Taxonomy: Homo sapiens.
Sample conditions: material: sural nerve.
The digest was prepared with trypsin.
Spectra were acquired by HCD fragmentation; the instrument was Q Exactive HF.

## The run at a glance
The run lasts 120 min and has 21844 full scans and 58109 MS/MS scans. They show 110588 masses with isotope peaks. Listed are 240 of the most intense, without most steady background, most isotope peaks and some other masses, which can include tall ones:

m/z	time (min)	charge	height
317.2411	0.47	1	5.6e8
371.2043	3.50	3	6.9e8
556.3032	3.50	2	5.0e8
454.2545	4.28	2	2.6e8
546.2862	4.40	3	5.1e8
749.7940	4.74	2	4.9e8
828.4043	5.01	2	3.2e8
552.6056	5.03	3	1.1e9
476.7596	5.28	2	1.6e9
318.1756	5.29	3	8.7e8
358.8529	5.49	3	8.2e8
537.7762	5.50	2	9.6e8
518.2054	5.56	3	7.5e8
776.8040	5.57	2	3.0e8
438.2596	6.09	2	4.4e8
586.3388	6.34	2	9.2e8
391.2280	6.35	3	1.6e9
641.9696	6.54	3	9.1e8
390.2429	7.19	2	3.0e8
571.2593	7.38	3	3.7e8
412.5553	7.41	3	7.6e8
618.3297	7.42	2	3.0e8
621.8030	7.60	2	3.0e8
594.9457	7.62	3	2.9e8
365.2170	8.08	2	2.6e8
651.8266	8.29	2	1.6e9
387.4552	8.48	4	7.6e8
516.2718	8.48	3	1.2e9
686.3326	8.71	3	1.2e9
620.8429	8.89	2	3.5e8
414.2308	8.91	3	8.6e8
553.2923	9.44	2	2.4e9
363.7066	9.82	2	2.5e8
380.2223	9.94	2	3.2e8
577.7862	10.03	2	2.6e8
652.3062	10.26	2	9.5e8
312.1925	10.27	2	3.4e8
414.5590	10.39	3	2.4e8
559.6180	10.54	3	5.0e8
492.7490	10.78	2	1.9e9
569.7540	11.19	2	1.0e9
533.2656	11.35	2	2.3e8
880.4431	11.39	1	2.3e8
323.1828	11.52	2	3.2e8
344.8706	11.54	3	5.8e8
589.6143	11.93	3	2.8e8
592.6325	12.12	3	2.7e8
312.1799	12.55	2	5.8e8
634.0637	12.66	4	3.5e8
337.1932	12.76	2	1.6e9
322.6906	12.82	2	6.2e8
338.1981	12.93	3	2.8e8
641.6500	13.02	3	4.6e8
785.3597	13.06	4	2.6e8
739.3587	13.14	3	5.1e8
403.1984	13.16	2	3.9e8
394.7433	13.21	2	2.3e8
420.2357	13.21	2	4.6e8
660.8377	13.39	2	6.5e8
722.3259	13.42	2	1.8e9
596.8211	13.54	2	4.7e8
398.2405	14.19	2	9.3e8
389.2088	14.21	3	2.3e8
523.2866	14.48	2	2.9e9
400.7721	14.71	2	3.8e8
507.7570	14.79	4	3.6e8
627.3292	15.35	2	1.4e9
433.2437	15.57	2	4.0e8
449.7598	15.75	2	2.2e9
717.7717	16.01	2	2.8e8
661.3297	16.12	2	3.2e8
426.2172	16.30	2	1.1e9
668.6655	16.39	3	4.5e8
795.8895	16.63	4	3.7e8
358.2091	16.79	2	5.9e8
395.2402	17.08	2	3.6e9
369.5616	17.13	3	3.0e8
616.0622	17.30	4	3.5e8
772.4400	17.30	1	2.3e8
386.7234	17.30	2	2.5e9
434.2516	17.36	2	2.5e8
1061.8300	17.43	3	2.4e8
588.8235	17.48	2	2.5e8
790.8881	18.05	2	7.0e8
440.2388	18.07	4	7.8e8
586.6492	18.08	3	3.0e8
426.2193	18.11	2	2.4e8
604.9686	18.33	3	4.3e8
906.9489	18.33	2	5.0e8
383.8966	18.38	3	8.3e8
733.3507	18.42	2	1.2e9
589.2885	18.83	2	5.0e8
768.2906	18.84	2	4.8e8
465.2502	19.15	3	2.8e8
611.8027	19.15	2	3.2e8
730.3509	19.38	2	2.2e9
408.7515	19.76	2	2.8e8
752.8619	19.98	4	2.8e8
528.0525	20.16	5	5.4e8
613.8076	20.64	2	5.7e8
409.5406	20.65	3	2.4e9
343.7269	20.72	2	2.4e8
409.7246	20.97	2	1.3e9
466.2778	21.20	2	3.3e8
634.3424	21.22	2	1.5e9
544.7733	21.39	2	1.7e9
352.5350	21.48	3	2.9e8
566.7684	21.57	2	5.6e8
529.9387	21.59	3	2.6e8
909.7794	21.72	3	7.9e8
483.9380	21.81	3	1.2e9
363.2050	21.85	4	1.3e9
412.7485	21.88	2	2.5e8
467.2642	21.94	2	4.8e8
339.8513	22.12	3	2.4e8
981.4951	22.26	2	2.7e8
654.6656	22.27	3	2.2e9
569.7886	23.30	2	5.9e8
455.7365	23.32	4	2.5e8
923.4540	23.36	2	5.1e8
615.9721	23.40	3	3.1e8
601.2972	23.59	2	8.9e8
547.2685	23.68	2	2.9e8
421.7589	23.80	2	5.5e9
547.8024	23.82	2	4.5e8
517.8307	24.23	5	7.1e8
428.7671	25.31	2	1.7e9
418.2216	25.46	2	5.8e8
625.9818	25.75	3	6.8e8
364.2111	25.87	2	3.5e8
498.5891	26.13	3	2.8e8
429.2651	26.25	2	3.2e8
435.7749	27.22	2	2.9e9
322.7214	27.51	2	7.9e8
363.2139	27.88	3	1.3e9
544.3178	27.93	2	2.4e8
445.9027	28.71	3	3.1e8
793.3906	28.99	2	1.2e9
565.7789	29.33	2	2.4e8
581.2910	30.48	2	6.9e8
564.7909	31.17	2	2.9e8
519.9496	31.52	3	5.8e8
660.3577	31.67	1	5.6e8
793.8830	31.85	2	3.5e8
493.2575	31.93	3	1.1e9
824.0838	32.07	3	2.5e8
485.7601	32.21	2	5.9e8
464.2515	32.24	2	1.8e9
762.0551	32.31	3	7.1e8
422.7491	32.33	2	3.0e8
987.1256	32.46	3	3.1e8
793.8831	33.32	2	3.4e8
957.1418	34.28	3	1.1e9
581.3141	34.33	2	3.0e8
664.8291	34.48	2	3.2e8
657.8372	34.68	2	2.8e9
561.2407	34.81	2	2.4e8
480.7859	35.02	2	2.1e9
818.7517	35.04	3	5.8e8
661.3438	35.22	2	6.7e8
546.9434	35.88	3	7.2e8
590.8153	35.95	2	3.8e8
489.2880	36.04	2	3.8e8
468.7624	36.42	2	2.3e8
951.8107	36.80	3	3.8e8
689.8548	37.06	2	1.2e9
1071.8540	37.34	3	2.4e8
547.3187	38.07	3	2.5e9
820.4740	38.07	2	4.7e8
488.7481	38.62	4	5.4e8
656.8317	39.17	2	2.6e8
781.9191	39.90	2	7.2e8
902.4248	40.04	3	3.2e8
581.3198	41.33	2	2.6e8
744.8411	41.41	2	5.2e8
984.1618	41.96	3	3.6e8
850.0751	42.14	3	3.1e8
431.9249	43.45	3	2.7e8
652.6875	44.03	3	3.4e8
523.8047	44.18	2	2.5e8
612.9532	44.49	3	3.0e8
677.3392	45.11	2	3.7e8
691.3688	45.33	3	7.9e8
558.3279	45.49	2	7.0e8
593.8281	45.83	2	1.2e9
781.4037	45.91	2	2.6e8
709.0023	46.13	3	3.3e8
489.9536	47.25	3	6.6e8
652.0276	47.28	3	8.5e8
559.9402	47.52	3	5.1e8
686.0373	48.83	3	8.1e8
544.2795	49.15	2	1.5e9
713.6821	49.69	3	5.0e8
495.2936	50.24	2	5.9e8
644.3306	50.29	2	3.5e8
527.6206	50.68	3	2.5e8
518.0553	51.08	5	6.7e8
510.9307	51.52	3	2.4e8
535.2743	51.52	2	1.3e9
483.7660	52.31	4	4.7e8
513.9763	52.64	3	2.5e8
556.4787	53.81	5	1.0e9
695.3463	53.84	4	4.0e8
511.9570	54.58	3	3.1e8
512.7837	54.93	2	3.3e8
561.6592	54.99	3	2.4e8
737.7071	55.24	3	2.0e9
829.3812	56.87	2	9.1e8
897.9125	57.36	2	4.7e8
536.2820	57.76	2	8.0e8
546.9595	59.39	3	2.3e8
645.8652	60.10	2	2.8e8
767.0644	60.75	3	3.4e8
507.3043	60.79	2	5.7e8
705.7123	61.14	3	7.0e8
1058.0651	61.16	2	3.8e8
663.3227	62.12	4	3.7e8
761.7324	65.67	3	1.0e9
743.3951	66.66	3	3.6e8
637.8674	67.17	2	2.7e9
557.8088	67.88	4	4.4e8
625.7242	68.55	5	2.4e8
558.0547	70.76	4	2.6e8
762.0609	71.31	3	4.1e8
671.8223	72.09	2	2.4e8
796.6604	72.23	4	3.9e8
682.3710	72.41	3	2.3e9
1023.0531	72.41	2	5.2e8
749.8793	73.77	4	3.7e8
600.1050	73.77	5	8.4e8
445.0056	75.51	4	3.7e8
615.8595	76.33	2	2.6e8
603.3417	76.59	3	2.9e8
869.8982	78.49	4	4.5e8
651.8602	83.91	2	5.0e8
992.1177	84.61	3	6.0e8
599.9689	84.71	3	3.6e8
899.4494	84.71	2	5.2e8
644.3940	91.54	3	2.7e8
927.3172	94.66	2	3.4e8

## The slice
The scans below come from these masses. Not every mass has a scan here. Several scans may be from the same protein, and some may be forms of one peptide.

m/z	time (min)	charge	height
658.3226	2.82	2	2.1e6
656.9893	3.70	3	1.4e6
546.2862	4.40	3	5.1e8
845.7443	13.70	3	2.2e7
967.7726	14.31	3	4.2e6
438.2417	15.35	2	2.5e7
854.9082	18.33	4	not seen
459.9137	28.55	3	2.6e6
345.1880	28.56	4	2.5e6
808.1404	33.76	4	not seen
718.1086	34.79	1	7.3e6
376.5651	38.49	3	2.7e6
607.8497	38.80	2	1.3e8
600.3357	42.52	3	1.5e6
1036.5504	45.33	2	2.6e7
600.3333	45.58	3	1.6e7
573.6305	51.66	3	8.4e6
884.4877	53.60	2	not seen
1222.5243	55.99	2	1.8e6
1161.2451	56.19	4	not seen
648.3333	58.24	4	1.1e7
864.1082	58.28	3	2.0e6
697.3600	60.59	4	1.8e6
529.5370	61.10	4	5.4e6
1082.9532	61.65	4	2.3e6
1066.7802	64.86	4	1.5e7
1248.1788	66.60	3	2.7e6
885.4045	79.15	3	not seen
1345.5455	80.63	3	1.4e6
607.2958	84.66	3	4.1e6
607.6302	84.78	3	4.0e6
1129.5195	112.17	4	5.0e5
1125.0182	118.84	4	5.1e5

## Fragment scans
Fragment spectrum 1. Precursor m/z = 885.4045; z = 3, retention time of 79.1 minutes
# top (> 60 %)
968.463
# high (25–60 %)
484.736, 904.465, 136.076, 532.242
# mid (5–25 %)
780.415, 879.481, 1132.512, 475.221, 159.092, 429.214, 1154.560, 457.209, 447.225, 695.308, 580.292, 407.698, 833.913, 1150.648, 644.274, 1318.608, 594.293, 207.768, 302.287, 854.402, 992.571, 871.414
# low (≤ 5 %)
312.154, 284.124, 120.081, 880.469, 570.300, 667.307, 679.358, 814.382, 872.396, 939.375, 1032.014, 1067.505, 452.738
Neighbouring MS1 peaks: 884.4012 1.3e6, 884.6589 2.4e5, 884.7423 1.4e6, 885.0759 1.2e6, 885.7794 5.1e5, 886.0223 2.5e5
Ions assigned: -
Interpretation: none found

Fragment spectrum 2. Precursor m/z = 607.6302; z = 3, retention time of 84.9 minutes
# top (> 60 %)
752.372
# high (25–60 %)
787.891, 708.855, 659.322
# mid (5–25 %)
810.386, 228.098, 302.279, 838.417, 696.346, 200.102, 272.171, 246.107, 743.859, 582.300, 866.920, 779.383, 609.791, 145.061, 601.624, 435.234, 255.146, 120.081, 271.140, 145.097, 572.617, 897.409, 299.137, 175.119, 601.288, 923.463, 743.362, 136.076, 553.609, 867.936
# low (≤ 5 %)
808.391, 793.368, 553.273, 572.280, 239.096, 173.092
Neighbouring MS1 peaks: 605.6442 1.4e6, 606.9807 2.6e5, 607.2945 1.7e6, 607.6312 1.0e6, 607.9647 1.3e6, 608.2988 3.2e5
Ions assigned: -
Interpretation: not identified

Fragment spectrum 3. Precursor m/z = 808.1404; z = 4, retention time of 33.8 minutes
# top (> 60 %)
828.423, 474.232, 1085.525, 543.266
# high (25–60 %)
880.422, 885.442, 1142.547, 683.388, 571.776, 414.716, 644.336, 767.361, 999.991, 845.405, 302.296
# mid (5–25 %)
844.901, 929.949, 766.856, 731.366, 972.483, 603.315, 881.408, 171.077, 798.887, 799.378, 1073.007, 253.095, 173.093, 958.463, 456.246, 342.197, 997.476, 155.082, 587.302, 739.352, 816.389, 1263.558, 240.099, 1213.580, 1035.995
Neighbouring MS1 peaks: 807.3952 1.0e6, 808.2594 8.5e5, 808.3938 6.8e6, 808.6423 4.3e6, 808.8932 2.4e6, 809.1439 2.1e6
Ions assigned:
- y4, 474.232
- y6 +GL, 644.336
- y7 +S, 731.366
- y8 +P, 828.423
- y8^2+, 414.716
- y9 +G, 885.442
- y10 +S, 972.483
- y11 +P[Oxidation], 1085.525
- y11^2+, 543.266
- y12 +G, 1142.547
- y12^2+, 571.776
- y13 +A, 1213.580
- b2 +GP, 155.082
- b14, 1263.558
- b17^2+ +P[Oxidation]GV, 766.856
- b18^2+ +V, 816.389
- b19^2+ +G, 844.901
- b20^2+ +A, 880.422
- b21^2+ +V, 929.949
- b22^2+ +G, 958.463
- b23-H2O^2+, 999.991
- b24-NH3^2+, 1035.995
- P[Oxidation]G internal, 171.077
- TA internal, 173.093
- b17^2+ M+1, 767.361
- b19^2+ M+1, 845.405
Interpretation: GPSGPP[Oxidation]GPDGNKGEP[Oxidation]GVVGAVGTAGP[Oxidation]SGPSGLP[Oxidation]GER [very weak, 20%]; GP[Oxidation]SGPPGPDGNKGEP[Oxidation]GVVGAVGTAGP[Oxidation]SGPSGLP[Oxidation]GER [very weak, 5%]; something else [moderate, 75%]
From: Collagen alpha-2(I) chain (COL1A2, P08123), if the peptide is right

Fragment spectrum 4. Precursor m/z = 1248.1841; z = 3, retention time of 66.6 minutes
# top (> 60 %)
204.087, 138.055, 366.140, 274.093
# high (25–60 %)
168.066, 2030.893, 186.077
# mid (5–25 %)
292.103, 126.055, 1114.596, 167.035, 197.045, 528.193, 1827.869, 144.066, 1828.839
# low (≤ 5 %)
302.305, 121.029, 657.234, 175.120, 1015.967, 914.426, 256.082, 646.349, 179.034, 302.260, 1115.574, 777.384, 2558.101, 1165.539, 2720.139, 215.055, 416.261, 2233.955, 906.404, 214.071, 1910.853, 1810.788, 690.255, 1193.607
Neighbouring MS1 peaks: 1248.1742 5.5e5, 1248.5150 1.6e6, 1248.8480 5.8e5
Ions assigned:
- y1 +R, 175.120
- y3 +QI, 416.261
- y5 +TE, 646.349
- y6 +M, 777.384
- HexNAc fragment oxonium, 138.055
- HexNAc fragment oxonium, 144.066
- HexNAc-2H2O oxonium, 168.066
- HexNAc-H2O oxonium, 186.077
- HexNAc oxonium, 204.087
- NeuAc-H2O oxonium, 274.093
- NeuAc oxonium, 292.103
- HexHexNAc oxonium, 366.140
- Hex2HexNAc oxonium, 528.193
- HexHexNAcNeuAc oxonium, 657.234
- Y0^2+, 914.426
- Y1^2+, 1015.967
- Y0, 1827.869
- Y1, 2030.893
- Y2, 2233.955
- Y4, 2558.101
- Y5, 2720.139
Interpretation: GTFTDC[Carbamidomethyl]ALAN[Glycan:HexNAc4Hex5NeuAc1]MTEQIR as its M+1 isotope [strong, 90%]
From: Collagen alpha-2(VI) chain (COL6A2, P12110)

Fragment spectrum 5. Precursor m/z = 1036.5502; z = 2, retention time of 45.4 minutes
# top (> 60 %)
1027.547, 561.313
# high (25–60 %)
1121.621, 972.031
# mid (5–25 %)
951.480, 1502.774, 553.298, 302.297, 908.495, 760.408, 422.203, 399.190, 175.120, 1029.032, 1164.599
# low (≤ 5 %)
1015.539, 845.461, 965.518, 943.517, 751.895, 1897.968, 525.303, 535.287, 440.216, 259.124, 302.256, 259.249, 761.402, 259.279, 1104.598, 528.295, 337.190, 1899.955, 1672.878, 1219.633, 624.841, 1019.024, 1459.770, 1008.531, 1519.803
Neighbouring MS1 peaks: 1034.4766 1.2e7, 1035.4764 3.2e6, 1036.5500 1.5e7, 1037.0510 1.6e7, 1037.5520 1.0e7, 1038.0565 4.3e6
Ions assigned:
- y1 +R, 175.120
- y6, 528.295
- y10, 908.495
- y12 +GR, 1121.621
- y12^2+, 561.313
- y16, 1519.803
- y16^2+, 760.408
- y18^2+ +GL, 845.461
- y20^2+ +PV, 943.517
- y21^2+ +G, 972.031
- b5, 440.216
- b6 +L, 553.298
- b10, 951.480
- b12 +GR, 1164.599
- b21, 1897.968
- y12-NH3, 1104.598
- y13-NH3, 1219.633
- y16-NH3, 1502.774
- y16-NH3^2+, 751.895
- y18-NH3, 1672.878
- b5-H2O, 422.203
- b6-H2O, 535.287
- a6, 525.303
- p-H2O^2+, 1027.547
- P[Oxidation]GID internal, 399.190
Interpretation: EGPVGLP[Oxidation]GIDGRP[Oxidation]GPIGPAGAR [very weak, 35%]; something else [moderate, 65%]
From: Collagen alpha-2(I) chain (COL1A2, P08123), if the peptide is right

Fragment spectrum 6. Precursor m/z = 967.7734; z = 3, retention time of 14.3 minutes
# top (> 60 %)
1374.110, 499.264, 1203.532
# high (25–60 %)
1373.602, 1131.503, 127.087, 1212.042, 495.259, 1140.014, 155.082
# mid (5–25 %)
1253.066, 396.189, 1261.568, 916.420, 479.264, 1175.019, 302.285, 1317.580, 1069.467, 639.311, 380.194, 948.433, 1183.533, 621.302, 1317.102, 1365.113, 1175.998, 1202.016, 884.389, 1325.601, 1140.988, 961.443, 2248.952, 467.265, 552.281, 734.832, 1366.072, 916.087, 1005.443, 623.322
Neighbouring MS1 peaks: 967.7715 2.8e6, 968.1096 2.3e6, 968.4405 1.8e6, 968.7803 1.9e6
Ions assigned:
- y5, 499.264
- y11, 1069.467
- y15^2+, 734.832
- y18^2+ +P[Oxidation]GE, 884.389
- y20^2+ +GA, 948.433
- y21^2+ +N, 1005.443
- y24^2+ +P[Oxidation]GV, 1140.014
- y25^2+ +S, 1183.533
- y26^2+ +G, 1212.042
- y27^2+ +V, 1261.568
- y29^2+ +GA, 1325.601
- y30^2+ +P, 1374.110
- y30^3+, 916.420
- b2 +GP, 155.082
- b5 +PGA, 380.194
- b6 +V, 479.264
- b8 +GS, 623.322
- y24-NH3^2+, 1131.503
- y25-NH3^2+, 1175.019
- y26-NH3^2+, 1203.532
- y27-NH3^2+, 1253.066
- y29-NH3^2+, 1317.102
- y30-H2O^2+, 1365.113
- a2, 127.087
Interpretation: GPPGAVGSP[Oxidation]GVNGAP[Oxidation]GEAGRDGNP[Oxidation]GNDGPP[Oxidation]GR [very weak, 35%]; something else [moderate, 65%]
From: Collagen alpha-2(I) chain (COL1A2, P08123), if the peptide is right

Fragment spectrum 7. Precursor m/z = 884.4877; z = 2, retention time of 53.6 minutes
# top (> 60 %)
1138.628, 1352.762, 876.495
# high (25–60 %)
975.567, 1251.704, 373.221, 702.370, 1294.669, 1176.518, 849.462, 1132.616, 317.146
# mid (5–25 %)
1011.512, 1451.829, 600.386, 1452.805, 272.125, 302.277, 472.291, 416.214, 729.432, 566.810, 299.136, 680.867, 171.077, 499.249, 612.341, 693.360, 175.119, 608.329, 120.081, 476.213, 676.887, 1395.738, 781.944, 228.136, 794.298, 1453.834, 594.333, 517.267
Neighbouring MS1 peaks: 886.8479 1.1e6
Ions assigned:
- y1 +R, 175.119
- y3 +PT, 373.221
- y4 +V, 472.291
- y5 +K, 600.386
- y6 +E, 729.432
- y7 +F, 876.495
- y8 +V, 975.567
- y9 +Y, 1138.628
- y10 +L, 1251.704
- y11 +T, 1352.762
- y11^2+, 676.887
- y12 +V, 1451.829
- b3 +TSQ, 317.146
- b4 +V, 416.214
- b5 +T, 517.267
- y13-NH3^2+, 781.944
- b2-H2O, 171.077
- b3-H2O, 299.136
- b5-H2O, 499.249
- b6-H2O, 612.341
- QV internal, 228.136
- imm F, 120.081
Interpretation: TSQVTLYVFEKVPTR [very strong, 99%]
From: Myelin protein P0 (MPZ, P25189)

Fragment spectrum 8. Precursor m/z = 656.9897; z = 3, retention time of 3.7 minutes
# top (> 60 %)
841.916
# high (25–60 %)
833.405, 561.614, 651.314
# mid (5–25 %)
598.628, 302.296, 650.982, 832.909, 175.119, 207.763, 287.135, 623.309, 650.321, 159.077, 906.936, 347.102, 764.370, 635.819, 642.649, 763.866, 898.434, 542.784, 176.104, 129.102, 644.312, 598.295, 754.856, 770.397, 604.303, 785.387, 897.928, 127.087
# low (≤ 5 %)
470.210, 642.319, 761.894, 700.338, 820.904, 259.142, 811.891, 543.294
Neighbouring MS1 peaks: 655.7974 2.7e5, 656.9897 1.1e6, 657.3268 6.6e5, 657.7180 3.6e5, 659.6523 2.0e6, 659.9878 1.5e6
Ions assigned:
- y1 +R, 175.119
- y4^2+ +RGE, 259.142
- y10^2+, 542.784
- y12^2+ +GE, 635.819
- y13^2+ +E, 700.338
- y15^2+ +GL, 785.387
- y16^2+ +P[Oxidation], 841.916
- y16^3+, 561.614
- y17^3+ +Q, 604.303
- y18^3+ +G, 623.309
- b2 +TG, 159.077
- b3 +Q, 287.135
- b12^2+, 598.295
- b17^2+, 833.405
- b18^2+ +E, 897.928
- y6-NH3, 644.312
- y16-H2O^2+, 832.909
- p-H2O^3+, 650.982
- p-NH3^3+, 651.314
- b18^2+ M+1, 898.434
Interpretation: TGQP[Oxidation]GLEGERGPP[Oxidation]GSRGER [moderate, 70%]; something else [very weak, 30%]
From: Collagen alpha-3(V) chain (COL5A3, P25940), if the peptide is right

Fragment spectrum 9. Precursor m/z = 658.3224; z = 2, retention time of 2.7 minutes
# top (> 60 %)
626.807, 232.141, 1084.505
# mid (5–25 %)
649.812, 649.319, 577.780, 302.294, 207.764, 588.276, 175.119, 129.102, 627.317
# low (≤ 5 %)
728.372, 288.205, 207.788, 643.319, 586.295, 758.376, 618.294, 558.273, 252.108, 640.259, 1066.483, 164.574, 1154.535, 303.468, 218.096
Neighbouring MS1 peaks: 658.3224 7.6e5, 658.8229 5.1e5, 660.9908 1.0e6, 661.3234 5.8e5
Ions assigned:
- y1 +R, 175.119
- y2 +G, 232.141
- y6, 588.276
- y8 +GL, 758.376
- y12^2+, 586.295
- b8, 728.372
- b12, 1084.505
- y12-NH3^2+, 577.780
- b12-H2O, 1066.483
- p-H2O^2+, 649.319
- p-NH3^2+, 649.812
Interpretation: GSP[Oxidation]GSRGLP[Oxidation]GADGR [very weak, 35%]; something else [moderate, 65%]
From: Collagen alpha-2(I) chain (COL1A2, P08123), if the peptide is right

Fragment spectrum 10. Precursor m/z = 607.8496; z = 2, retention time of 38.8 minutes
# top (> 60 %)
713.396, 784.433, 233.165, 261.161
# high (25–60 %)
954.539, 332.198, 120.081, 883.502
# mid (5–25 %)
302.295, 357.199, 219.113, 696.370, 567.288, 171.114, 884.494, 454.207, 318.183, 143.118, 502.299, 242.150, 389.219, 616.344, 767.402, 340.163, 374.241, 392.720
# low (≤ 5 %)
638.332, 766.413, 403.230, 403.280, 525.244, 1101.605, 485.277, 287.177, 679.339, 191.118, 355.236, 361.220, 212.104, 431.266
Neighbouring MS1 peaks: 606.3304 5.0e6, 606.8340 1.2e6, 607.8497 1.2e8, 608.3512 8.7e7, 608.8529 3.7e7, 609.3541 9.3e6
Ions assigned:
- y3 +NLK, 374.241
- y5 +NQ, 616.344
- y6^2+ +P, 357.199
- y7 +A, 784.433
- y7^2+, 392.720
- y8 +V, 883.502
- y9 +A, 954.539
- y10 +F, 1101.605
- b2 +LF, 261.161
- b3 +A, 332.198
- b4 +V, 431.266
- b5 +A, 502.299
- b7 +PN, 713.396
- y4-NH3, 485.277
- y7-NH3, 767.402
- b7-NH3, 696.370
- a2, 233.165
- AV-CO internal, 143.118
- AV internal, 171.114
- FA-CO internal, 191.118
- PN internal, 212.104
- FA internal, 219.113
- AVA internal, 242.150
- FAV internal, 318.183
- PNQ internal, 340.163
- FAVA internal, 389.219
- PNQN internal, 454.207
- PNQNL internal, 567.288
- imm F, 120.081
Interpretation: LFAVAPNQNLK [very strong, 99%]
From: Collagen alpha-2(VI) chain (COL6A2, P12110)

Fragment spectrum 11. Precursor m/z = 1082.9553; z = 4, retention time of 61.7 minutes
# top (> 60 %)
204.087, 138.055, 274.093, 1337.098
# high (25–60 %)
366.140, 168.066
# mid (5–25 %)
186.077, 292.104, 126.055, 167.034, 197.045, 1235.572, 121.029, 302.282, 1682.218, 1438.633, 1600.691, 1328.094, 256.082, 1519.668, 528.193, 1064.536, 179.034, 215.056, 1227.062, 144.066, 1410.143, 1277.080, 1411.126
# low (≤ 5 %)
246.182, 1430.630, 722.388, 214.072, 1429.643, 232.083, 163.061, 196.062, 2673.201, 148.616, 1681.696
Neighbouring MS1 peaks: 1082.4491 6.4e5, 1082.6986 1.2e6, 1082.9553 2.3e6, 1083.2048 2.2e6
Ions assigned: -
Interpretation: unassigned

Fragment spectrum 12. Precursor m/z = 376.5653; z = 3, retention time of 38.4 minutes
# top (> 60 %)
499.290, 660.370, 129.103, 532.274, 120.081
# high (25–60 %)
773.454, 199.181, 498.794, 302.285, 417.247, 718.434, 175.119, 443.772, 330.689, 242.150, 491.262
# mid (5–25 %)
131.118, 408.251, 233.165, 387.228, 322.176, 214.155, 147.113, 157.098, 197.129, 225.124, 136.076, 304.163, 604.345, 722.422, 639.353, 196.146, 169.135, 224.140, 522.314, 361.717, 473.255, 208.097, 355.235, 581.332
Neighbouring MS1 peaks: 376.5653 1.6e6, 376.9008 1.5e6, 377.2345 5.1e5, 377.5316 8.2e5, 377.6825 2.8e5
Ions assigned:
- y1 +R, 175.119
- y2 +E, 304.163
- y3 +L, 417.247
- y4 +D, 532.274
- y5 +K, 660.370
- y5^2+, 330.689
- y6 +L, 773.454
- y6^2+, 387.228
- y7^2+ +L, 443.772
- b2 +LQ, 242.150
- b3 +L, 355.235
- y5-NH3^2+, 322.176
- y8-H2O^2+, 498.794
- y8-NH3^2+, 499.290
- b2-H2O, 224.140
- b2-NH3, 225.124
- a2, 214.155
Interpretation: LQLLKDLER [very strong, 99%]
From: Laminin subunit beta-1 (LAMB1, P07942)

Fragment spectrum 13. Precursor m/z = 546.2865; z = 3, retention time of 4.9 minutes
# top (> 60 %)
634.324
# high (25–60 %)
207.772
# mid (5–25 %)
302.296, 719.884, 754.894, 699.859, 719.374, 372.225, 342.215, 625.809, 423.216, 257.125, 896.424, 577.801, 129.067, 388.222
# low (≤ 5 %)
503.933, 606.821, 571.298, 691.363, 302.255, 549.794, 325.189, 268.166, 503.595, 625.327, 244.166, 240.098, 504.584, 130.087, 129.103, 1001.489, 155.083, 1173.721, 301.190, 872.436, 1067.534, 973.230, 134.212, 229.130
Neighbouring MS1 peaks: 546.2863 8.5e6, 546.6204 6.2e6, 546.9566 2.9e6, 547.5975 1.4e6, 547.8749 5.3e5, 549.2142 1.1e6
Ions assigned:
- y11^2+, 634.324
- y11^3+, 423.216
- y13^2+ +QL, 754.894
- y13^3+, 503.595
- b2 +QQ, 257.125
- y1-H2O, 129.103
- y1-NH3, 130.087
- y11-H2O^2+, 625.327
- y11-NH3^2+, 625.809
- b2-NH3, 240.098
- b10-NH3^2+, 606.821
- a2, 229.130
- a3, 342.215
- y13^3+ M+1, 503.933
Interpretation: QQLQMEVKMLSSSK [weak, 60%]; something else [weak, 40%]
From: Ski-like protein (SKIL, P12757), if the peptide is right

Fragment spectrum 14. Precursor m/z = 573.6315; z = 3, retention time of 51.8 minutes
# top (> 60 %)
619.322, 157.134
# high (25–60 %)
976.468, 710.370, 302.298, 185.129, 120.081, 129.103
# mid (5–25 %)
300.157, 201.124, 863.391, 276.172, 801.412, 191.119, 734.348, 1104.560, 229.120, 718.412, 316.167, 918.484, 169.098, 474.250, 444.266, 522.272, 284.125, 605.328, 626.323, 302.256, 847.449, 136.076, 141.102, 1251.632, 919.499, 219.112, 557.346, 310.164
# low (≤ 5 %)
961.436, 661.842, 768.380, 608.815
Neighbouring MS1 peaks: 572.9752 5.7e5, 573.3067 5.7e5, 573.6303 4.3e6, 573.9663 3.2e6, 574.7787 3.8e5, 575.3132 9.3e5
Ions assigned:
- y4, 522.272
- y5 +P, 619.322
- y5^2+, 310.164
- y6 +D, 734.348
- y7 +E, 863.391
- y8 +I, 976.468
- y9 +K, 1104.560
- y10 +F, 1251.632
- y10^2+, 626.323
- y11^2+ +A, 661.842
- y12^2+ +P, 710.370
- b2 +AL, 185.129
- b3 +D, 300.157
- a2, 157.134
- PA-CO internal, 141.102
- PA internal, 169.098
- AF-CO internal, 191.119
- LD-CO internal, 201.124
- AF internal, 219.112
- LD internal, 229.120
- FK internal, 276.172
- DPA internal, 284.125
- PAF internal, 316.167
- PAFKI internal, 557.346
- imm F, 120.081
- imm Y, 136.076
Interpretation: ALDPAFKIEDPYSPR [very strong, 99%]
From: Laminin subunit beta-1 (LAMB1, P07942)

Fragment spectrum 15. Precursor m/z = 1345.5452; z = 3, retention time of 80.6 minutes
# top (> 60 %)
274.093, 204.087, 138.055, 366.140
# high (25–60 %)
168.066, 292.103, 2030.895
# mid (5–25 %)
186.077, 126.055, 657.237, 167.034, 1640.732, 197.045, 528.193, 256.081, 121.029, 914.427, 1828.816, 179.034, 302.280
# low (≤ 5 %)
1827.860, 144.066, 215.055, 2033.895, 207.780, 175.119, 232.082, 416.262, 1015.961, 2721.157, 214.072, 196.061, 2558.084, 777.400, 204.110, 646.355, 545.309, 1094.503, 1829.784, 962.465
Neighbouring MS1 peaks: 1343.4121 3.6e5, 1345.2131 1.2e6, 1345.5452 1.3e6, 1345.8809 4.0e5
Ions assigned:
- y1 +R, 175.119
- y3 +QI, 416.262
- y4 +E, 545.309
- y5 +T, 646.355
- y6 +M, 777.400
- y8 +AN, 962.465
- HexNAc fragment oxonium, 138.055
- HexNAc fragment oxonium, 144.066
- HexNAc-2H2O oxonium, 168.066
- HexNAc-H2O oxonium, 186.077
- HexNAc oxonium, 204.087
- NeuAc-H2O oxonium, 274.093
- NeuAc oxonium, 292.103
- HexHexNAc oxonium, 366.140
- Hex2HexNAc oxonium, 528.193
- HexHexNAcNeuAc oxonium, 657.237
- Y0^2+, 914.427
- Y1^2+, 1015.961
- Y0, 1827.860
- Y1, 2030.895
- Y4, 2558.084
Interpretation: GTFTDC[Carbamidomethyl]ALAN[Glycan:HexNAc4Hex5NeuAc2]MTEQIR as its M+2 isotope [strong, 90%]
From: Collagen alpha-2(VI) chain (COL6A2, P12110)

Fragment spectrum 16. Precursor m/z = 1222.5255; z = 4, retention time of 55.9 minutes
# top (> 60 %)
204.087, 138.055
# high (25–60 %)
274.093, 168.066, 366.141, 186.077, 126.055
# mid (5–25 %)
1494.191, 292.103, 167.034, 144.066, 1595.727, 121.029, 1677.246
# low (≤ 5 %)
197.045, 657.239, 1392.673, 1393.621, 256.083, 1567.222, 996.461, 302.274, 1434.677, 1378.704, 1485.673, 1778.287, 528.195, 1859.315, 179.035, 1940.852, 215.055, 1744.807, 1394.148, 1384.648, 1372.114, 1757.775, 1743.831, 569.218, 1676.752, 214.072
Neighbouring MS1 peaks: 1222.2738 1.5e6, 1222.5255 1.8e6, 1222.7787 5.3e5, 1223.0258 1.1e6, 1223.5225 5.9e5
Ions assigned: -
Interpretation: not identified

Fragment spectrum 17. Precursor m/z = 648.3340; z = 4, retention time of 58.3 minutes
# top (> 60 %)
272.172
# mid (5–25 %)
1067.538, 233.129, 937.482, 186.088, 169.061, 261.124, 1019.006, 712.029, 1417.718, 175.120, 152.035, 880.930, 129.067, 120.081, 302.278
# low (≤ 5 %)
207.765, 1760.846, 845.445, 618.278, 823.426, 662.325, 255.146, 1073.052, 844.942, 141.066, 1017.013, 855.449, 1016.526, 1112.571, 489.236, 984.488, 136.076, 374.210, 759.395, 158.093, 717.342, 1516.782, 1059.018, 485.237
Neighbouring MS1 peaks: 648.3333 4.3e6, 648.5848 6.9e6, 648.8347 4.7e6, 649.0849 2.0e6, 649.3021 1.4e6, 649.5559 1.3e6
Ions assigned:
- y1 +R, 175.120
- y2 +P, 272.172
- y14^2+, 844.942
- y17^2+ +DEV, 1016.526
- y18^2+ +I, 1073.052
- b2 +GQ, 186.088
- b2-NH3, 169.061
- a2, 158.093
- a3, 255.146
- PY-CO internal, 233.129
- PY internal, 261.124
- PYI internal, 374.210
- PYID internal, 489.236
- PYIDE internal, 618.278
- PYIDEV internal, 717.342
- imm F, 120.081
- imm Y, 136.076
- y14^2+ M+1, 845.445
Interpretation: GQPYIDEVGTFKERIQWVGDPR [strong, 90%]
From: Myelin protein P0 (MPZ, P25189)

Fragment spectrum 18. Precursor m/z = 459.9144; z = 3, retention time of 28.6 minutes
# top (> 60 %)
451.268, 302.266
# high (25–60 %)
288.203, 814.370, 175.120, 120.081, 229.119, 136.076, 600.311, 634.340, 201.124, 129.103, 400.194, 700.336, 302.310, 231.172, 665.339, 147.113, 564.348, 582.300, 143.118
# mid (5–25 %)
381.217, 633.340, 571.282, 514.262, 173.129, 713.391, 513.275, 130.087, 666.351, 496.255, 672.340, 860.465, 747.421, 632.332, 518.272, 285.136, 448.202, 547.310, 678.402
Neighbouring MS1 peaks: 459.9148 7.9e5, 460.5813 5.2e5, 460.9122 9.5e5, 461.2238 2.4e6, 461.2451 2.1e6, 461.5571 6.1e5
Ions assigned:
- y1 +K, 147.113
- y3 +YA, 381.217
- y4 +H, 518.272
- y5 +F, 665.339
- b4, 400.194
- b5 +I, 513.275
- b6 +S, 600.311
- b7 +I, 713.391
- b8 +F, 860.465
- y1-H2O, 129.103
- y1-NH3, 130.087
- y2-NH3, 201.124
- b5-NH3, 496.255
- b6-H2O, 582.300
- FHY internal, 448.202
- imm F, 120.081
- imm Y, 136.076
Interpretation: GRDAISIFHYAK [very strong, 99%]
From: Myelin protein P0 (MPZ, P25189)

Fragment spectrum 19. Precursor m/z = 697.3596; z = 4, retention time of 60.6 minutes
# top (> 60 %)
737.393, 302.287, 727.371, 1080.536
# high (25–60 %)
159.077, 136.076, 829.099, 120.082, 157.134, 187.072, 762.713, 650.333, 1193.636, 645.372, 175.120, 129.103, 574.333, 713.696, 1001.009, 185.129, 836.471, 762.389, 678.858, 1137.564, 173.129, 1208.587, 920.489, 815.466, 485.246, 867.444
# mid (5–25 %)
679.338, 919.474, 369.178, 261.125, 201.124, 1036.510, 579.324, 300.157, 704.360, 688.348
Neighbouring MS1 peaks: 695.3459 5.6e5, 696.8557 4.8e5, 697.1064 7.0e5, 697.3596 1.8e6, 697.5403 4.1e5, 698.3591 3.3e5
Ions assigned:
- y1 +R, 175.120
- y4 +FKE, 579.324
- y6 +GT, 737.393
- y7 +V, 836.471
- y9 +DE, 1080.536
- y10 +I, 1193.636
- y12^2+ +PY, 727.371
- y12^3+, 485.246
- y16^2+, 919.474
- y17^2+ +Y, 1001.009
- y19^3+ +FH, 762.389
- y21^3+ +SI, 829.099
- b2 +DA, 187.072
- b3 +I, 300.157
- b4-H2O, 369.178
- a2, 159.077
- AI-CO internal, 157.134
- IS-CO internal, 173.129
- AI internal, 185.129
- IS internal, 201.124
- PY internal, 261.125
- imm F, 120.082
- imm Y, 136.076
Interpretation: DAISIFHYAKGQPYIDEVGTFKER as its M+2 isotope [very strong, 99%]
From: Myelin protein P0 (MPZ, P25189)

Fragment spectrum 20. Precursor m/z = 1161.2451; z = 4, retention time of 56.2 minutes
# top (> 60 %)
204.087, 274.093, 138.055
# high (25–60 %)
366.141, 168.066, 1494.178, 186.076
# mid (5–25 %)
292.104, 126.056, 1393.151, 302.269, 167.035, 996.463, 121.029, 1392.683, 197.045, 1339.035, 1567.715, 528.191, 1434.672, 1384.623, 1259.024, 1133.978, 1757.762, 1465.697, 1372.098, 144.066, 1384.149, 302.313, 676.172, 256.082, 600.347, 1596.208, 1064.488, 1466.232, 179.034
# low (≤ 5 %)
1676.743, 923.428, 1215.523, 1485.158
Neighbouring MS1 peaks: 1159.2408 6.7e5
Ions assigned: -
Interpretation: unknown

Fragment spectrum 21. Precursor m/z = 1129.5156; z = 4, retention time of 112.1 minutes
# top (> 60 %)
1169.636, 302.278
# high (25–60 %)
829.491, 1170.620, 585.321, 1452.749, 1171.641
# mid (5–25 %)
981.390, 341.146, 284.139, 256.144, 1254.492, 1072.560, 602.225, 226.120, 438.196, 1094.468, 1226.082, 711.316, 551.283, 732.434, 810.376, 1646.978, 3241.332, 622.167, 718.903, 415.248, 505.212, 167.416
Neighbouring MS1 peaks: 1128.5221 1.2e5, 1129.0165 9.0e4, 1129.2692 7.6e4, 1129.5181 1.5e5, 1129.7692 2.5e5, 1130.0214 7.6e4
Ions assigned:
- y6, 732.434
- y7 +P, 829.491
- y7^2+, 415.248
- y10 +GGE, 1072.560
- y11 +P, 1169.636
- y11^2+, 585.321
- y13 +PW, 1452.749
- y22^2+, 1226.082
- b8, 981.390
- b9 +L, 1094.468
- b10 +C[Carbamidomethyl], 1254.492
- PQ internal, 226.120
- PW-CO internal, 256.144
- PW internal, 284.139
- DPQ internal, 341.146
- PDPQ internal, 438.196
- PDPQI internal, 551.283
Interpretation: FIDDM[Oxidation]EDVLC[Carbamidomethyl]PDPQIVC[Carbamidomethyl]PDLPC[Carbamidomethyl]Q[Deamidated]TDAPWPGGEPPVTFLR as its M+1 isotope [weak, 40%]; FIDDM[Oxidation]EDVLC[Carbamidomethyl]PDPQIVC[Carbamidomethyl]PDLPC[Carbamidomethyl]QTDAPWPGGEPPVTFLR as its M+2 isotope [very weak, 10%]; FIDDM[Oxidation]EDVLC[Carbamidomethyl]PDPQ[Deamidated]IVC[Carbamidomethyl]PDLPC[Carbamidomethyl]QTDAPWPGGEPPVTFLR as its M+1 isotope [very weak, 5%]; something else [weak, 45%]
From: a variant or close relative of Collagen alpha-2(VI) chain (COL6A2, P12110), if the peptide is right

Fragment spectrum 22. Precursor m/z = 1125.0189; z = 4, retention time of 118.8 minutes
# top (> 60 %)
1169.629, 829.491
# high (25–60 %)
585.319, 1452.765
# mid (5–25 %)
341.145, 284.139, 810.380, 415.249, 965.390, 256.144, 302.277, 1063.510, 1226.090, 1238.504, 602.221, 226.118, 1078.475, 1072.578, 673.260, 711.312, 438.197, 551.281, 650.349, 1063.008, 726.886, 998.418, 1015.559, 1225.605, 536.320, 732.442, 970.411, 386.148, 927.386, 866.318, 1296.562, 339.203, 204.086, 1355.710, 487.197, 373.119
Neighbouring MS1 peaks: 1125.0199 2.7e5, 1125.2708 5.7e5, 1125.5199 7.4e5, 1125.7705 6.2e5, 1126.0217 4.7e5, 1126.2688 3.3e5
Ions assigned:
- y4, 536.320
- y6 +PV, 732.442
- y7 +P, 829.491
- y7^2+, 415.249
- y9 +GE, 1015.559
- y10 +G, 1072.578
- y11 +P, 1169.629
- y11^2+, 585.319
- y12 +W, 1355.710
- y13 +P, 1452.765
- y13^2+, 726.886
- y19^2+, 1063.008
- y22^2+ +PDL, 1225.605
- b7, 866.318
- b8 +V, 965.390
- b9 +L, 1078.475
- b10 +C[Carbamidomethyl], 1238.504
- PQ internal, 226.118
- PW-CO internal, 256.144
- PW internal, 284.139
- PQI internal, 339.203
- DPQ internal, 341.145
- C[Carbamidomethyl]PD internal, 373.119
- PC[Carbamidomethyl]Q internal, 386.148
- PDPQ internal, 438.197
- PC[Carbamidomethyl]QT internal, 487.197
- PDPQI internal, 551.281
- PC[Carbamidomethyl]QTD internal, 602.221
- PDPQIV internal, 650.349
- PC[Carbamidomethyl]QTDA internal, 673.260
- PDLPC[Carbamidomethyl]Q internal, 711.312
- y19^2+ M+1, 1063.510
Interpretation: FIDDMEDVLC[Carbamidomethyl]PDPQIVC[Carbamidomethyl]PDLPC[Carbamidomethyl]QTDAPWPGGEPPVTFLR [strong, 90%]
From: a variant or close relative of Collagen alpha-2(VI) chain (COL6A2, P12110)

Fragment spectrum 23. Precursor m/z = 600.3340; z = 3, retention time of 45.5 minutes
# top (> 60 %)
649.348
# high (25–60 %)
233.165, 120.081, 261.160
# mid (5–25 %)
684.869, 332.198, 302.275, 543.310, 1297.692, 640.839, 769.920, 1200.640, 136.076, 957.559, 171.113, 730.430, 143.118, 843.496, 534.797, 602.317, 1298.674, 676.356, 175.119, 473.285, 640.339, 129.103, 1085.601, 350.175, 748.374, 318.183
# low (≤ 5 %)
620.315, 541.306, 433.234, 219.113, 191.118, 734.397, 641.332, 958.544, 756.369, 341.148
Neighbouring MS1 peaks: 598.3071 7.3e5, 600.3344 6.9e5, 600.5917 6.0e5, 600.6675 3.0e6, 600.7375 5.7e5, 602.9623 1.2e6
Relative to scan 10, the neutral mass is about 584.30 Da heavier. The peaks in common include scan 10's b2 and b3. Shifted by that mass, divided by the ion's charge: that scan's y5 to 1200.640 (y10 here), y6^2+ to 649.348 (y11^2+ here), y7^2+ to 684.869 (y12^2+ here).
Ions assigned:
- y1 +R, 175.119
- y4 +QGL, 473.285
- y5 +E, 602.317
- y6 +K, 730.430
- y7 +L, 843.496
- y8 +N, 957.559
- y9 +Q, 1085.601
- y9^2+, 543.310
- y10 +N[Deamidated], 1200.640
- y11 +P, 1297.692
- y11^2+, 649.348
- y12^2+ +A, 684.869
- y13^2+ +V, 734.397
- y14^2+ +A, 769.920
- b2 +LF, 261.160
- b3 +A, 332.198
- y9-NH3^2+, 534.797
- y11-H2O^2+, 640.339
- y11-NH3^2+, 640.839
- y12-NH3^2+, 676.356
- a2, 233.165
- AV-CO internal, 143.118
- AV internal, 171.113
- FA-CO internal, 191.118
- FA internal, 219.113
- FAV internal, 318.183
- PN[Deamidated]Q internal, 341.148
- imm F, 120.081
Interpretation: LFAVAPN[Deamidated]QNLKEQGLR [very strong, 98%]
From: Collagen alpha-2(VI) chain (COL6A2, P12110)

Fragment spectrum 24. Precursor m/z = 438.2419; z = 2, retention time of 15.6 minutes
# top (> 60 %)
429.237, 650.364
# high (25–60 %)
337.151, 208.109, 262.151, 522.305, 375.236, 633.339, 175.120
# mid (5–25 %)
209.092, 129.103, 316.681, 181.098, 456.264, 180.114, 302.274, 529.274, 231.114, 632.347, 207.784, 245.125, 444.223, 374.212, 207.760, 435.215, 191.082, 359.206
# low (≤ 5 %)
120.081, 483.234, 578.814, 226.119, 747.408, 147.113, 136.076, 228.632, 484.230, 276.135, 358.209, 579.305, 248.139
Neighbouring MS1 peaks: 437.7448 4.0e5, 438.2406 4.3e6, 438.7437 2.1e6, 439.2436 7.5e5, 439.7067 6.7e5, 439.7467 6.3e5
Ions assigned:
- y1 +R, 175.120
- y2 +S, 262.151
- y3 +I, 375.236
- y4 +F, 522.305
- y5 +Q, 650.364
- y6^2+ +P, 374.212
- b2 +QP, 226.119
- y2-NH3, 245.125
- y3-NH3, 358.209
- y5-H2O, 632.347
- y5-NH3, 633.339
- y5-H2O^2+, 316.681
- b2-H2O, 208.109
- b2-NH3, 209.092
- b3-NH3, 337.151
- b4-H2O, 483.234
- p-H2O^2+, 429.237
- QF-CO internal, 248.139
- QF internal, 276.135
- imm F, 120.081
Interpretation: QPQFISR [strong, 90%]
From: Vitronectin (VTN, P04004) (or a close relative)

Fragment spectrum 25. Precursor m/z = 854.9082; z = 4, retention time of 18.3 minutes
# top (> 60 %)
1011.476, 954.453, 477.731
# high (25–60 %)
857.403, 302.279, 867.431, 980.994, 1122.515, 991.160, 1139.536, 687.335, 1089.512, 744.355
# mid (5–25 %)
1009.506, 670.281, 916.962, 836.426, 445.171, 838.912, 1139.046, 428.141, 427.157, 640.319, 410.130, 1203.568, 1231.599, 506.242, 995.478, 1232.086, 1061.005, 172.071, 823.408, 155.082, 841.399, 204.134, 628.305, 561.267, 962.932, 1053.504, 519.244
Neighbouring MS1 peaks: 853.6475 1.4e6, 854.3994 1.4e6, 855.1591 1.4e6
Ions assigned:
- y2 +GK, 204.134
- y5 +GEE, 519.244
- y9, 857.403
- y10 +P, 954.453
- y10^2+, 477.731
- y11 +G, 1011.476
- y11^2+, 506.242
- y12 +Q, 1139.536
- b24^2+, 1061.005
- y12-NH3, 1122.515
- y12-H2O^2+, 561.267
- PG internal, 155.082
- GN internal, 172.071
Interpretation: GLVGEPGPAGSKGESGNKGEPGSAGPQGPPGPSGEEGK as its M+3 isotope [very weak, 35%]; GLVGEPGPAGSKGESGN[Deamidated]KGEPGSAGPQGPPGPSGEEGK as its M+2 isotope [very weak, 20%]; something else [weak, 45%]
From: Collagen alpha-2(I) chain (COL1A2, P08123), if the peptide is right

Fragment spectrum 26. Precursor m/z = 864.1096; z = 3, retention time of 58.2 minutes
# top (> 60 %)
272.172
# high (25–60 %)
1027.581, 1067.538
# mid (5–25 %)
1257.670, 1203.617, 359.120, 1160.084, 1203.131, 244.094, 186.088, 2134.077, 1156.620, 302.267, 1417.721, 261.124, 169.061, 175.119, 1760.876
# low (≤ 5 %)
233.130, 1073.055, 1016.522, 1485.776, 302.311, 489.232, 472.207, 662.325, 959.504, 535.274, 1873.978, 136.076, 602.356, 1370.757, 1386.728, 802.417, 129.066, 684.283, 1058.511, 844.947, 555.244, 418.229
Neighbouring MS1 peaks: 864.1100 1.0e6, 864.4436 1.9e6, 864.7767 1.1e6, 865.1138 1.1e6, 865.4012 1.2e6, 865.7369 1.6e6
Same neutral mass as scan 17, at another charge and at about the same time. The peaks in common include that scan's b2, y1, y2, y14^2+, y17^2+ and y18^2+.
Ions assigned:
- y1 +R, 175.119
- y2 +P, 272.172
- y14^2+, 844.947
- y17^2+ +DEV, 1016.522
- y18^2+ +I, 1073.055
- y20^2+ +PY, 1203.131
- y20^3+, 802.417
- b2 +GQ, 186.088
- b20^2+, 1160.084
- b2-NH3, 169.061
- PY-CO internal, 233.130
- PY internal, 261.124
- imm Y, 136.076
Interpretation: GQPYIDEVGTFKERIQWVGDPR [strong, 90%]
From: Myelin protein P0 (MPZ, P25189)
Apparently also in the isolation window: NEDITEPQSILAAAEK (2+, m/z 864.94): b2 244.094, b3 359.120, y4 418.229, b4 472.207, y6 602.356, y10 1027.581, y11 1156.620, y12 1257.670, y13 1370.757, y14 1485.776

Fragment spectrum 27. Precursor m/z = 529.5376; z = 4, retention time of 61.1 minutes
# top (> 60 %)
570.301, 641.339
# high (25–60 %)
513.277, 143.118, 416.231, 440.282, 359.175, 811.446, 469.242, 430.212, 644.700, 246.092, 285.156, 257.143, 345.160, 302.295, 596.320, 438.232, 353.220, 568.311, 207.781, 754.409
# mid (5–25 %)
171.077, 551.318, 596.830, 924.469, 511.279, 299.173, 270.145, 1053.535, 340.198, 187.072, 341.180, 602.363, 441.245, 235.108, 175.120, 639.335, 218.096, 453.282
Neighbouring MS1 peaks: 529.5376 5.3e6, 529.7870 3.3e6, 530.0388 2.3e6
Ions assigned:
- y1 +R, 175.120
- y4 +P[Oxidation]GA, 416.231
- y5 +P, 513.277
- y5^2+, 257.143
- y6 +G, 570.301
- y7 +A, 641.339
- y8 +I, 754.409
- y9 +G, 811.446
- y13^2+, 596.320
- b4, 341.180
- b6 +VA, 511.279
- b7 +G, 568.311
- b8 +A, 639.335
- b11 +VGE, 924.469
- a2, 143.118
- P[Oxidation]G internal, 171.077
- GE internal, 187.072
- P[Oxidation]GV internal, 270.145
- GVAG internal, 285.156
- VAGA internal, 299.173
- P[Oxidation]GPLG internal, 438.232
- P[Oxidation]GVAGA internal, 469.242
- P[Oxidation]GPLGI internal, 551.318
Interpretation: GLP[Oxidation]GVAGAVGEP[Oxidation]GPLGIAGPP[Oxidation]GAR [moderate, 70%]; something else [very weak, 30%]
From: Collagen alpha-2(I) chain (COL1A2, P08123), if the peptide is right

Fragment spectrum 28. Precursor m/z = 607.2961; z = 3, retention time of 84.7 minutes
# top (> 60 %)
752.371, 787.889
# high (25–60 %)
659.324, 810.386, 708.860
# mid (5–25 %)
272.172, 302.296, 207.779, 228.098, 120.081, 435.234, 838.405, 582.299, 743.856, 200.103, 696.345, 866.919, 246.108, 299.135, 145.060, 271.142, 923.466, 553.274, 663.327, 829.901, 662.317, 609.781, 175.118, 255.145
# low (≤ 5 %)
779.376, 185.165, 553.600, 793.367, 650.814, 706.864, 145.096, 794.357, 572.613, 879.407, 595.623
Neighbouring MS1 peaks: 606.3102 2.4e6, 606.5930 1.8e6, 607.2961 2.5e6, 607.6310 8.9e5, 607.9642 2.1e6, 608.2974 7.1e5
Ions assigned: -
Interpretation: unassigned

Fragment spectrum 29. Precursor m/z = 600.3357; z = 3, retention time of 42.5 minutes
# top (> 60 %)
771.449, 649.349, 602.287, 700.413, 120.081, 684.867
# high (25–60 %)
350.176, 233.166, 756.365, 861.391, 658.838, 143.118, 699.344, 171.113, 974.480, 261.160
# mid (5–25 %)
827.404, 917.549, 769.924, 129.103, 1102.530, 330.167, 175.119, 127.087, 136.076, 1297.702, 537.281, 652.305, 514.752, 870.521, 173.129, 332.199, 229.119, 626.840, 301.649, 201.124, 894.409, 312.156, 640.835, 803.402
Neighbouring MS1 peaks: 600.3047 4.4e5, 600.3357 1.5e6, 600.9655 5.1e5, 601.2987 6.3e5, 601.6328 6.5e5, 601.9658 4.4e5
Ions assigned:
- y1 +R, 175.119
- y11, 1297.702
- y11^2+, 649.349
- y12^2+ +A, 684.867
- y14^2+ +AV, 769.924
- b2 +LF, 261.160
- b3 +A, 332.199
- y11-NH3^2+, 640.835
- a2, 233.166
- imm F, 120.081
Interpretation: LFAVAPN[Deamidated]QNLKEQGLR [very weak, 25%]; LFAVAPNQN[Deamidated]LKEQGLR [very weak, 15%]; LFAVAPNQ[Deamidated]NLKEQGLR [very weak, 10%]; LFAVAPNQNLKEQ[Deamidated]GLR [very weak, 10%]; something else [weak, 40%]
From: Collagen alpha-2(VI) chain (COL6A2, P12110), if the peptide is right

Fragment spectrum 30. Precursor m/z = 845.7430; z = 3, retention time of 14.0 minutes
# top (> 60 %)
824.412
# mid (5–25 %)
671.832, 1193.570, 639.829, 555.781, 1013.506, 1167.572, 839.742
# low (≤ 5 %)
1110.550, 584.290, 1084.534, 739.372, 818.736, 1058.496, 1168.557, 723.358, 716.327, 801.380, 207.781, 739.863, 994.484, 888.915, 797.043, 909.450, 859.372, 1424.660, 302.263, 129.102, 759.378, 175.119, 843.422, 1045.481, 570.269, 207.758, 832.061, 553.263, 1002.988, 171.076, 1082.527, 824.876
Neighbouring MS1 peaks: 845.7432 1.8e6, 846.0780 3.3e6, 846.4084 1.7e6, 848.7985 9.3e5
Ions assigned:
- y1 +R, 175.119
- y7, 759.378
- y10 +P[Oxidation]GE, 1058.496
- y13^2+ +AGR, 671.832
- b14, 1193.570
- b17^2+ +AGR, 739.372
- b19^2+ +P[Oxidation]G, 824.412
- b20^2+ +E, 888.915
- y13-CH4SO^2+, 639.829
- p-H2O^3+, 839.742
- P[Oxidation]G internal, 171.076
Interpretation: GASGPAGVRGPNGDAGRP[Oxidation]GEP[Oxidation]GLM[Oxidation]GPR [very weak, 30%]; GASGPAGVRGPNGDAGRP[Oxidation]GEP[Oxidation]GLMGP[Oxidation]R [very weak, 10%]; something else [weak, 60%]
From: Collagen alpha-2(I) chain (COL1A2, P08123), if the peptide is right

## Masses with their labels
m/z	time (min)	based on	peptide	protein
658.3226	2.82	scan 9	GSP[Oxidation]GSRGLP[Oxidation]GADGR (only a guess)	COL1A2, if the peptide is right
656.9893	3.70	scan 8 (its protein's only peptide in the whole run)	TGQP[Oxidation]GLEGERGPP[Oxidation]GSRGER (uncertain)	COL5A3, if the peptide is right (rests on one peptide)
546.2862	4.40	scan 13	QQLQMEVKMLSSSK (uncertain)	SKIL, if the peptide is right
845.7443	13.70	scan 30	GASGPAGVRGPNGDAGRP[Oxidation]GEP[Oxidation]GLM[Oxidation]GPR (only a guess)	COL1A2, if the peptide is right
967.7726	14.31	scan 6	GPPGAVGSP[Oxidation]GVNGAP[Oxidation]GEAGRDGNP[Oxidation]GNDGPP[Oxidation]GR (only a guess)	COL1A2, if the peptide is right
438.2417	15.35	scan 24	QPQFISR	VTN (or a close relative)
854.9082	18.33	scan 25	GLVGEPGPAGSKGESGNKGEPGSAGPQGPPGPSGEEGK as its M+3 isotope (only a guess)	COL1A2, if the peptide is right
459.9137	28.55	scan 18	GRDAISIFHYAK	MPZ
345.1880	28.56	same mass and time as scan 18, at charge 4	GRDAISIFHYAK	MPZ
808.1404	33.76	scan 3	GPSGPP[Oxidation]GPDGNKGEP[Oxidation]GVVGAVGTAGP[Oxidation]SGPSGLP[Oxidation]GER (only a guess)	COL1A2, if the peptide is right
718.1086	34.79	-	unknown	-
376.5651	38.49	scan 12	LQLLKDLER	LAMB1
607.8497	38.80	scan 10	LFAVAPNQNLK	COL6A2
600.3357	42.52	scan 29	LFAVAPN[Deamidated]QNLKEQGLR (only a guess)	COL6A2, if the peptide is right
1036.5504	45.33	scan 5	EGPVGLP[Oxidation]GIDGRP[Oxidation]GPIGPAGAR (only a guess)	COL1A2, if the peptide is right
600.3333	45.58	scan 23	LFAVAPN[Deamidated]QNLKEQGLR	COL6A2
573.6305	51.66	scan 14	ALDPAFKIEDPYSPR	LAMB1
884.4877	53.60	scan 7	TSQVTLYVFEKVPTR	MPZ
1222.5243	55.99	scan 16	unknown	-
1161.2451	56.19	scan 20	unknown	-
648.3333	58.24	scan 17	GQPYIDEVGTFKERIQWVGDPR	MPZ
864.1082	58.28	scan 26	GQPYIDEVGTFKERIQWVGDPR	MPZ
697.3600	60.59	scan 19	DAISIFHYAKGQPYIDEVGTFKER as its M+2 isotope	MPZ
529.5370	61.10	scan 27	GLP[Oxidation]GVAGAVGEP[Oxidation]GPLGIAGPP[Oxidation]GAR (uncertain)	COL1A2, if the peptide is right
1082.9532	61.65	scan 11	unknown	-
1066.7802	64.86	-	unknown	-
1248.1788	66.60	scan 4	GTFTDC[Carbamidomethyl]ALAN[Glycan:HexNAc4Hex5NeuAc1]MTEQIR as its M+1 isotope	COL6A2
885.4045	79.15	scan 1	unknown	-
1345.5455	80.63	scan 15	GTFTDC[Carbamidomethyl]ALAN[Glycan:HexNAc4Hex5NeuAc2]MTEQIR as its M+2 isotope	COL6A2
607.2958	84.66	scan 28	unknown	-
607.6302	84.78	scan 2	unknown	-
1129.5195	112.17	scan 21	FIDDM[Oxidation]EDVLC[Carbamidomethyl]PDPQIVC[Carbamidomethyl]PDLPC[Carbamidomethyl]Q[Deamidated]TDAPWPGGEPPVTFLR as its M+1 isotope (only a guess)	a variant or close relative of COL6A2, if the peptide is right
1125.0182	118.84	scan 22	FIDDMEDVLC[Carbamidomethyl]PDPQIVC[Carbamidomethyl]PDLPC[Carbamidomethyl]QTDAPWPGGEPPVTFLR	a variant or close relative of COL6A2

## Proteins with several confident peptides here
- Scans 4, 10, 15, 22 and 23: 4 peptides of Collagen alpha-2(VI) chain (COL6A2, P12110) or of its close relatives. Scans 21 and 29 may belong here too.
- Scans 7, 17, 18, 19 and 26: 4 peptides of Myelin protein P0 (MPZ, P25189). These scans cover residues 73-106 and 139-153 of its 248 residues.
- Scans 12 and 14: 2 peptides of Laminin subunit beta-1 (LAMB1, P07942). These scans cover residues 209-223 and 1737-1745 of its 1786 residues.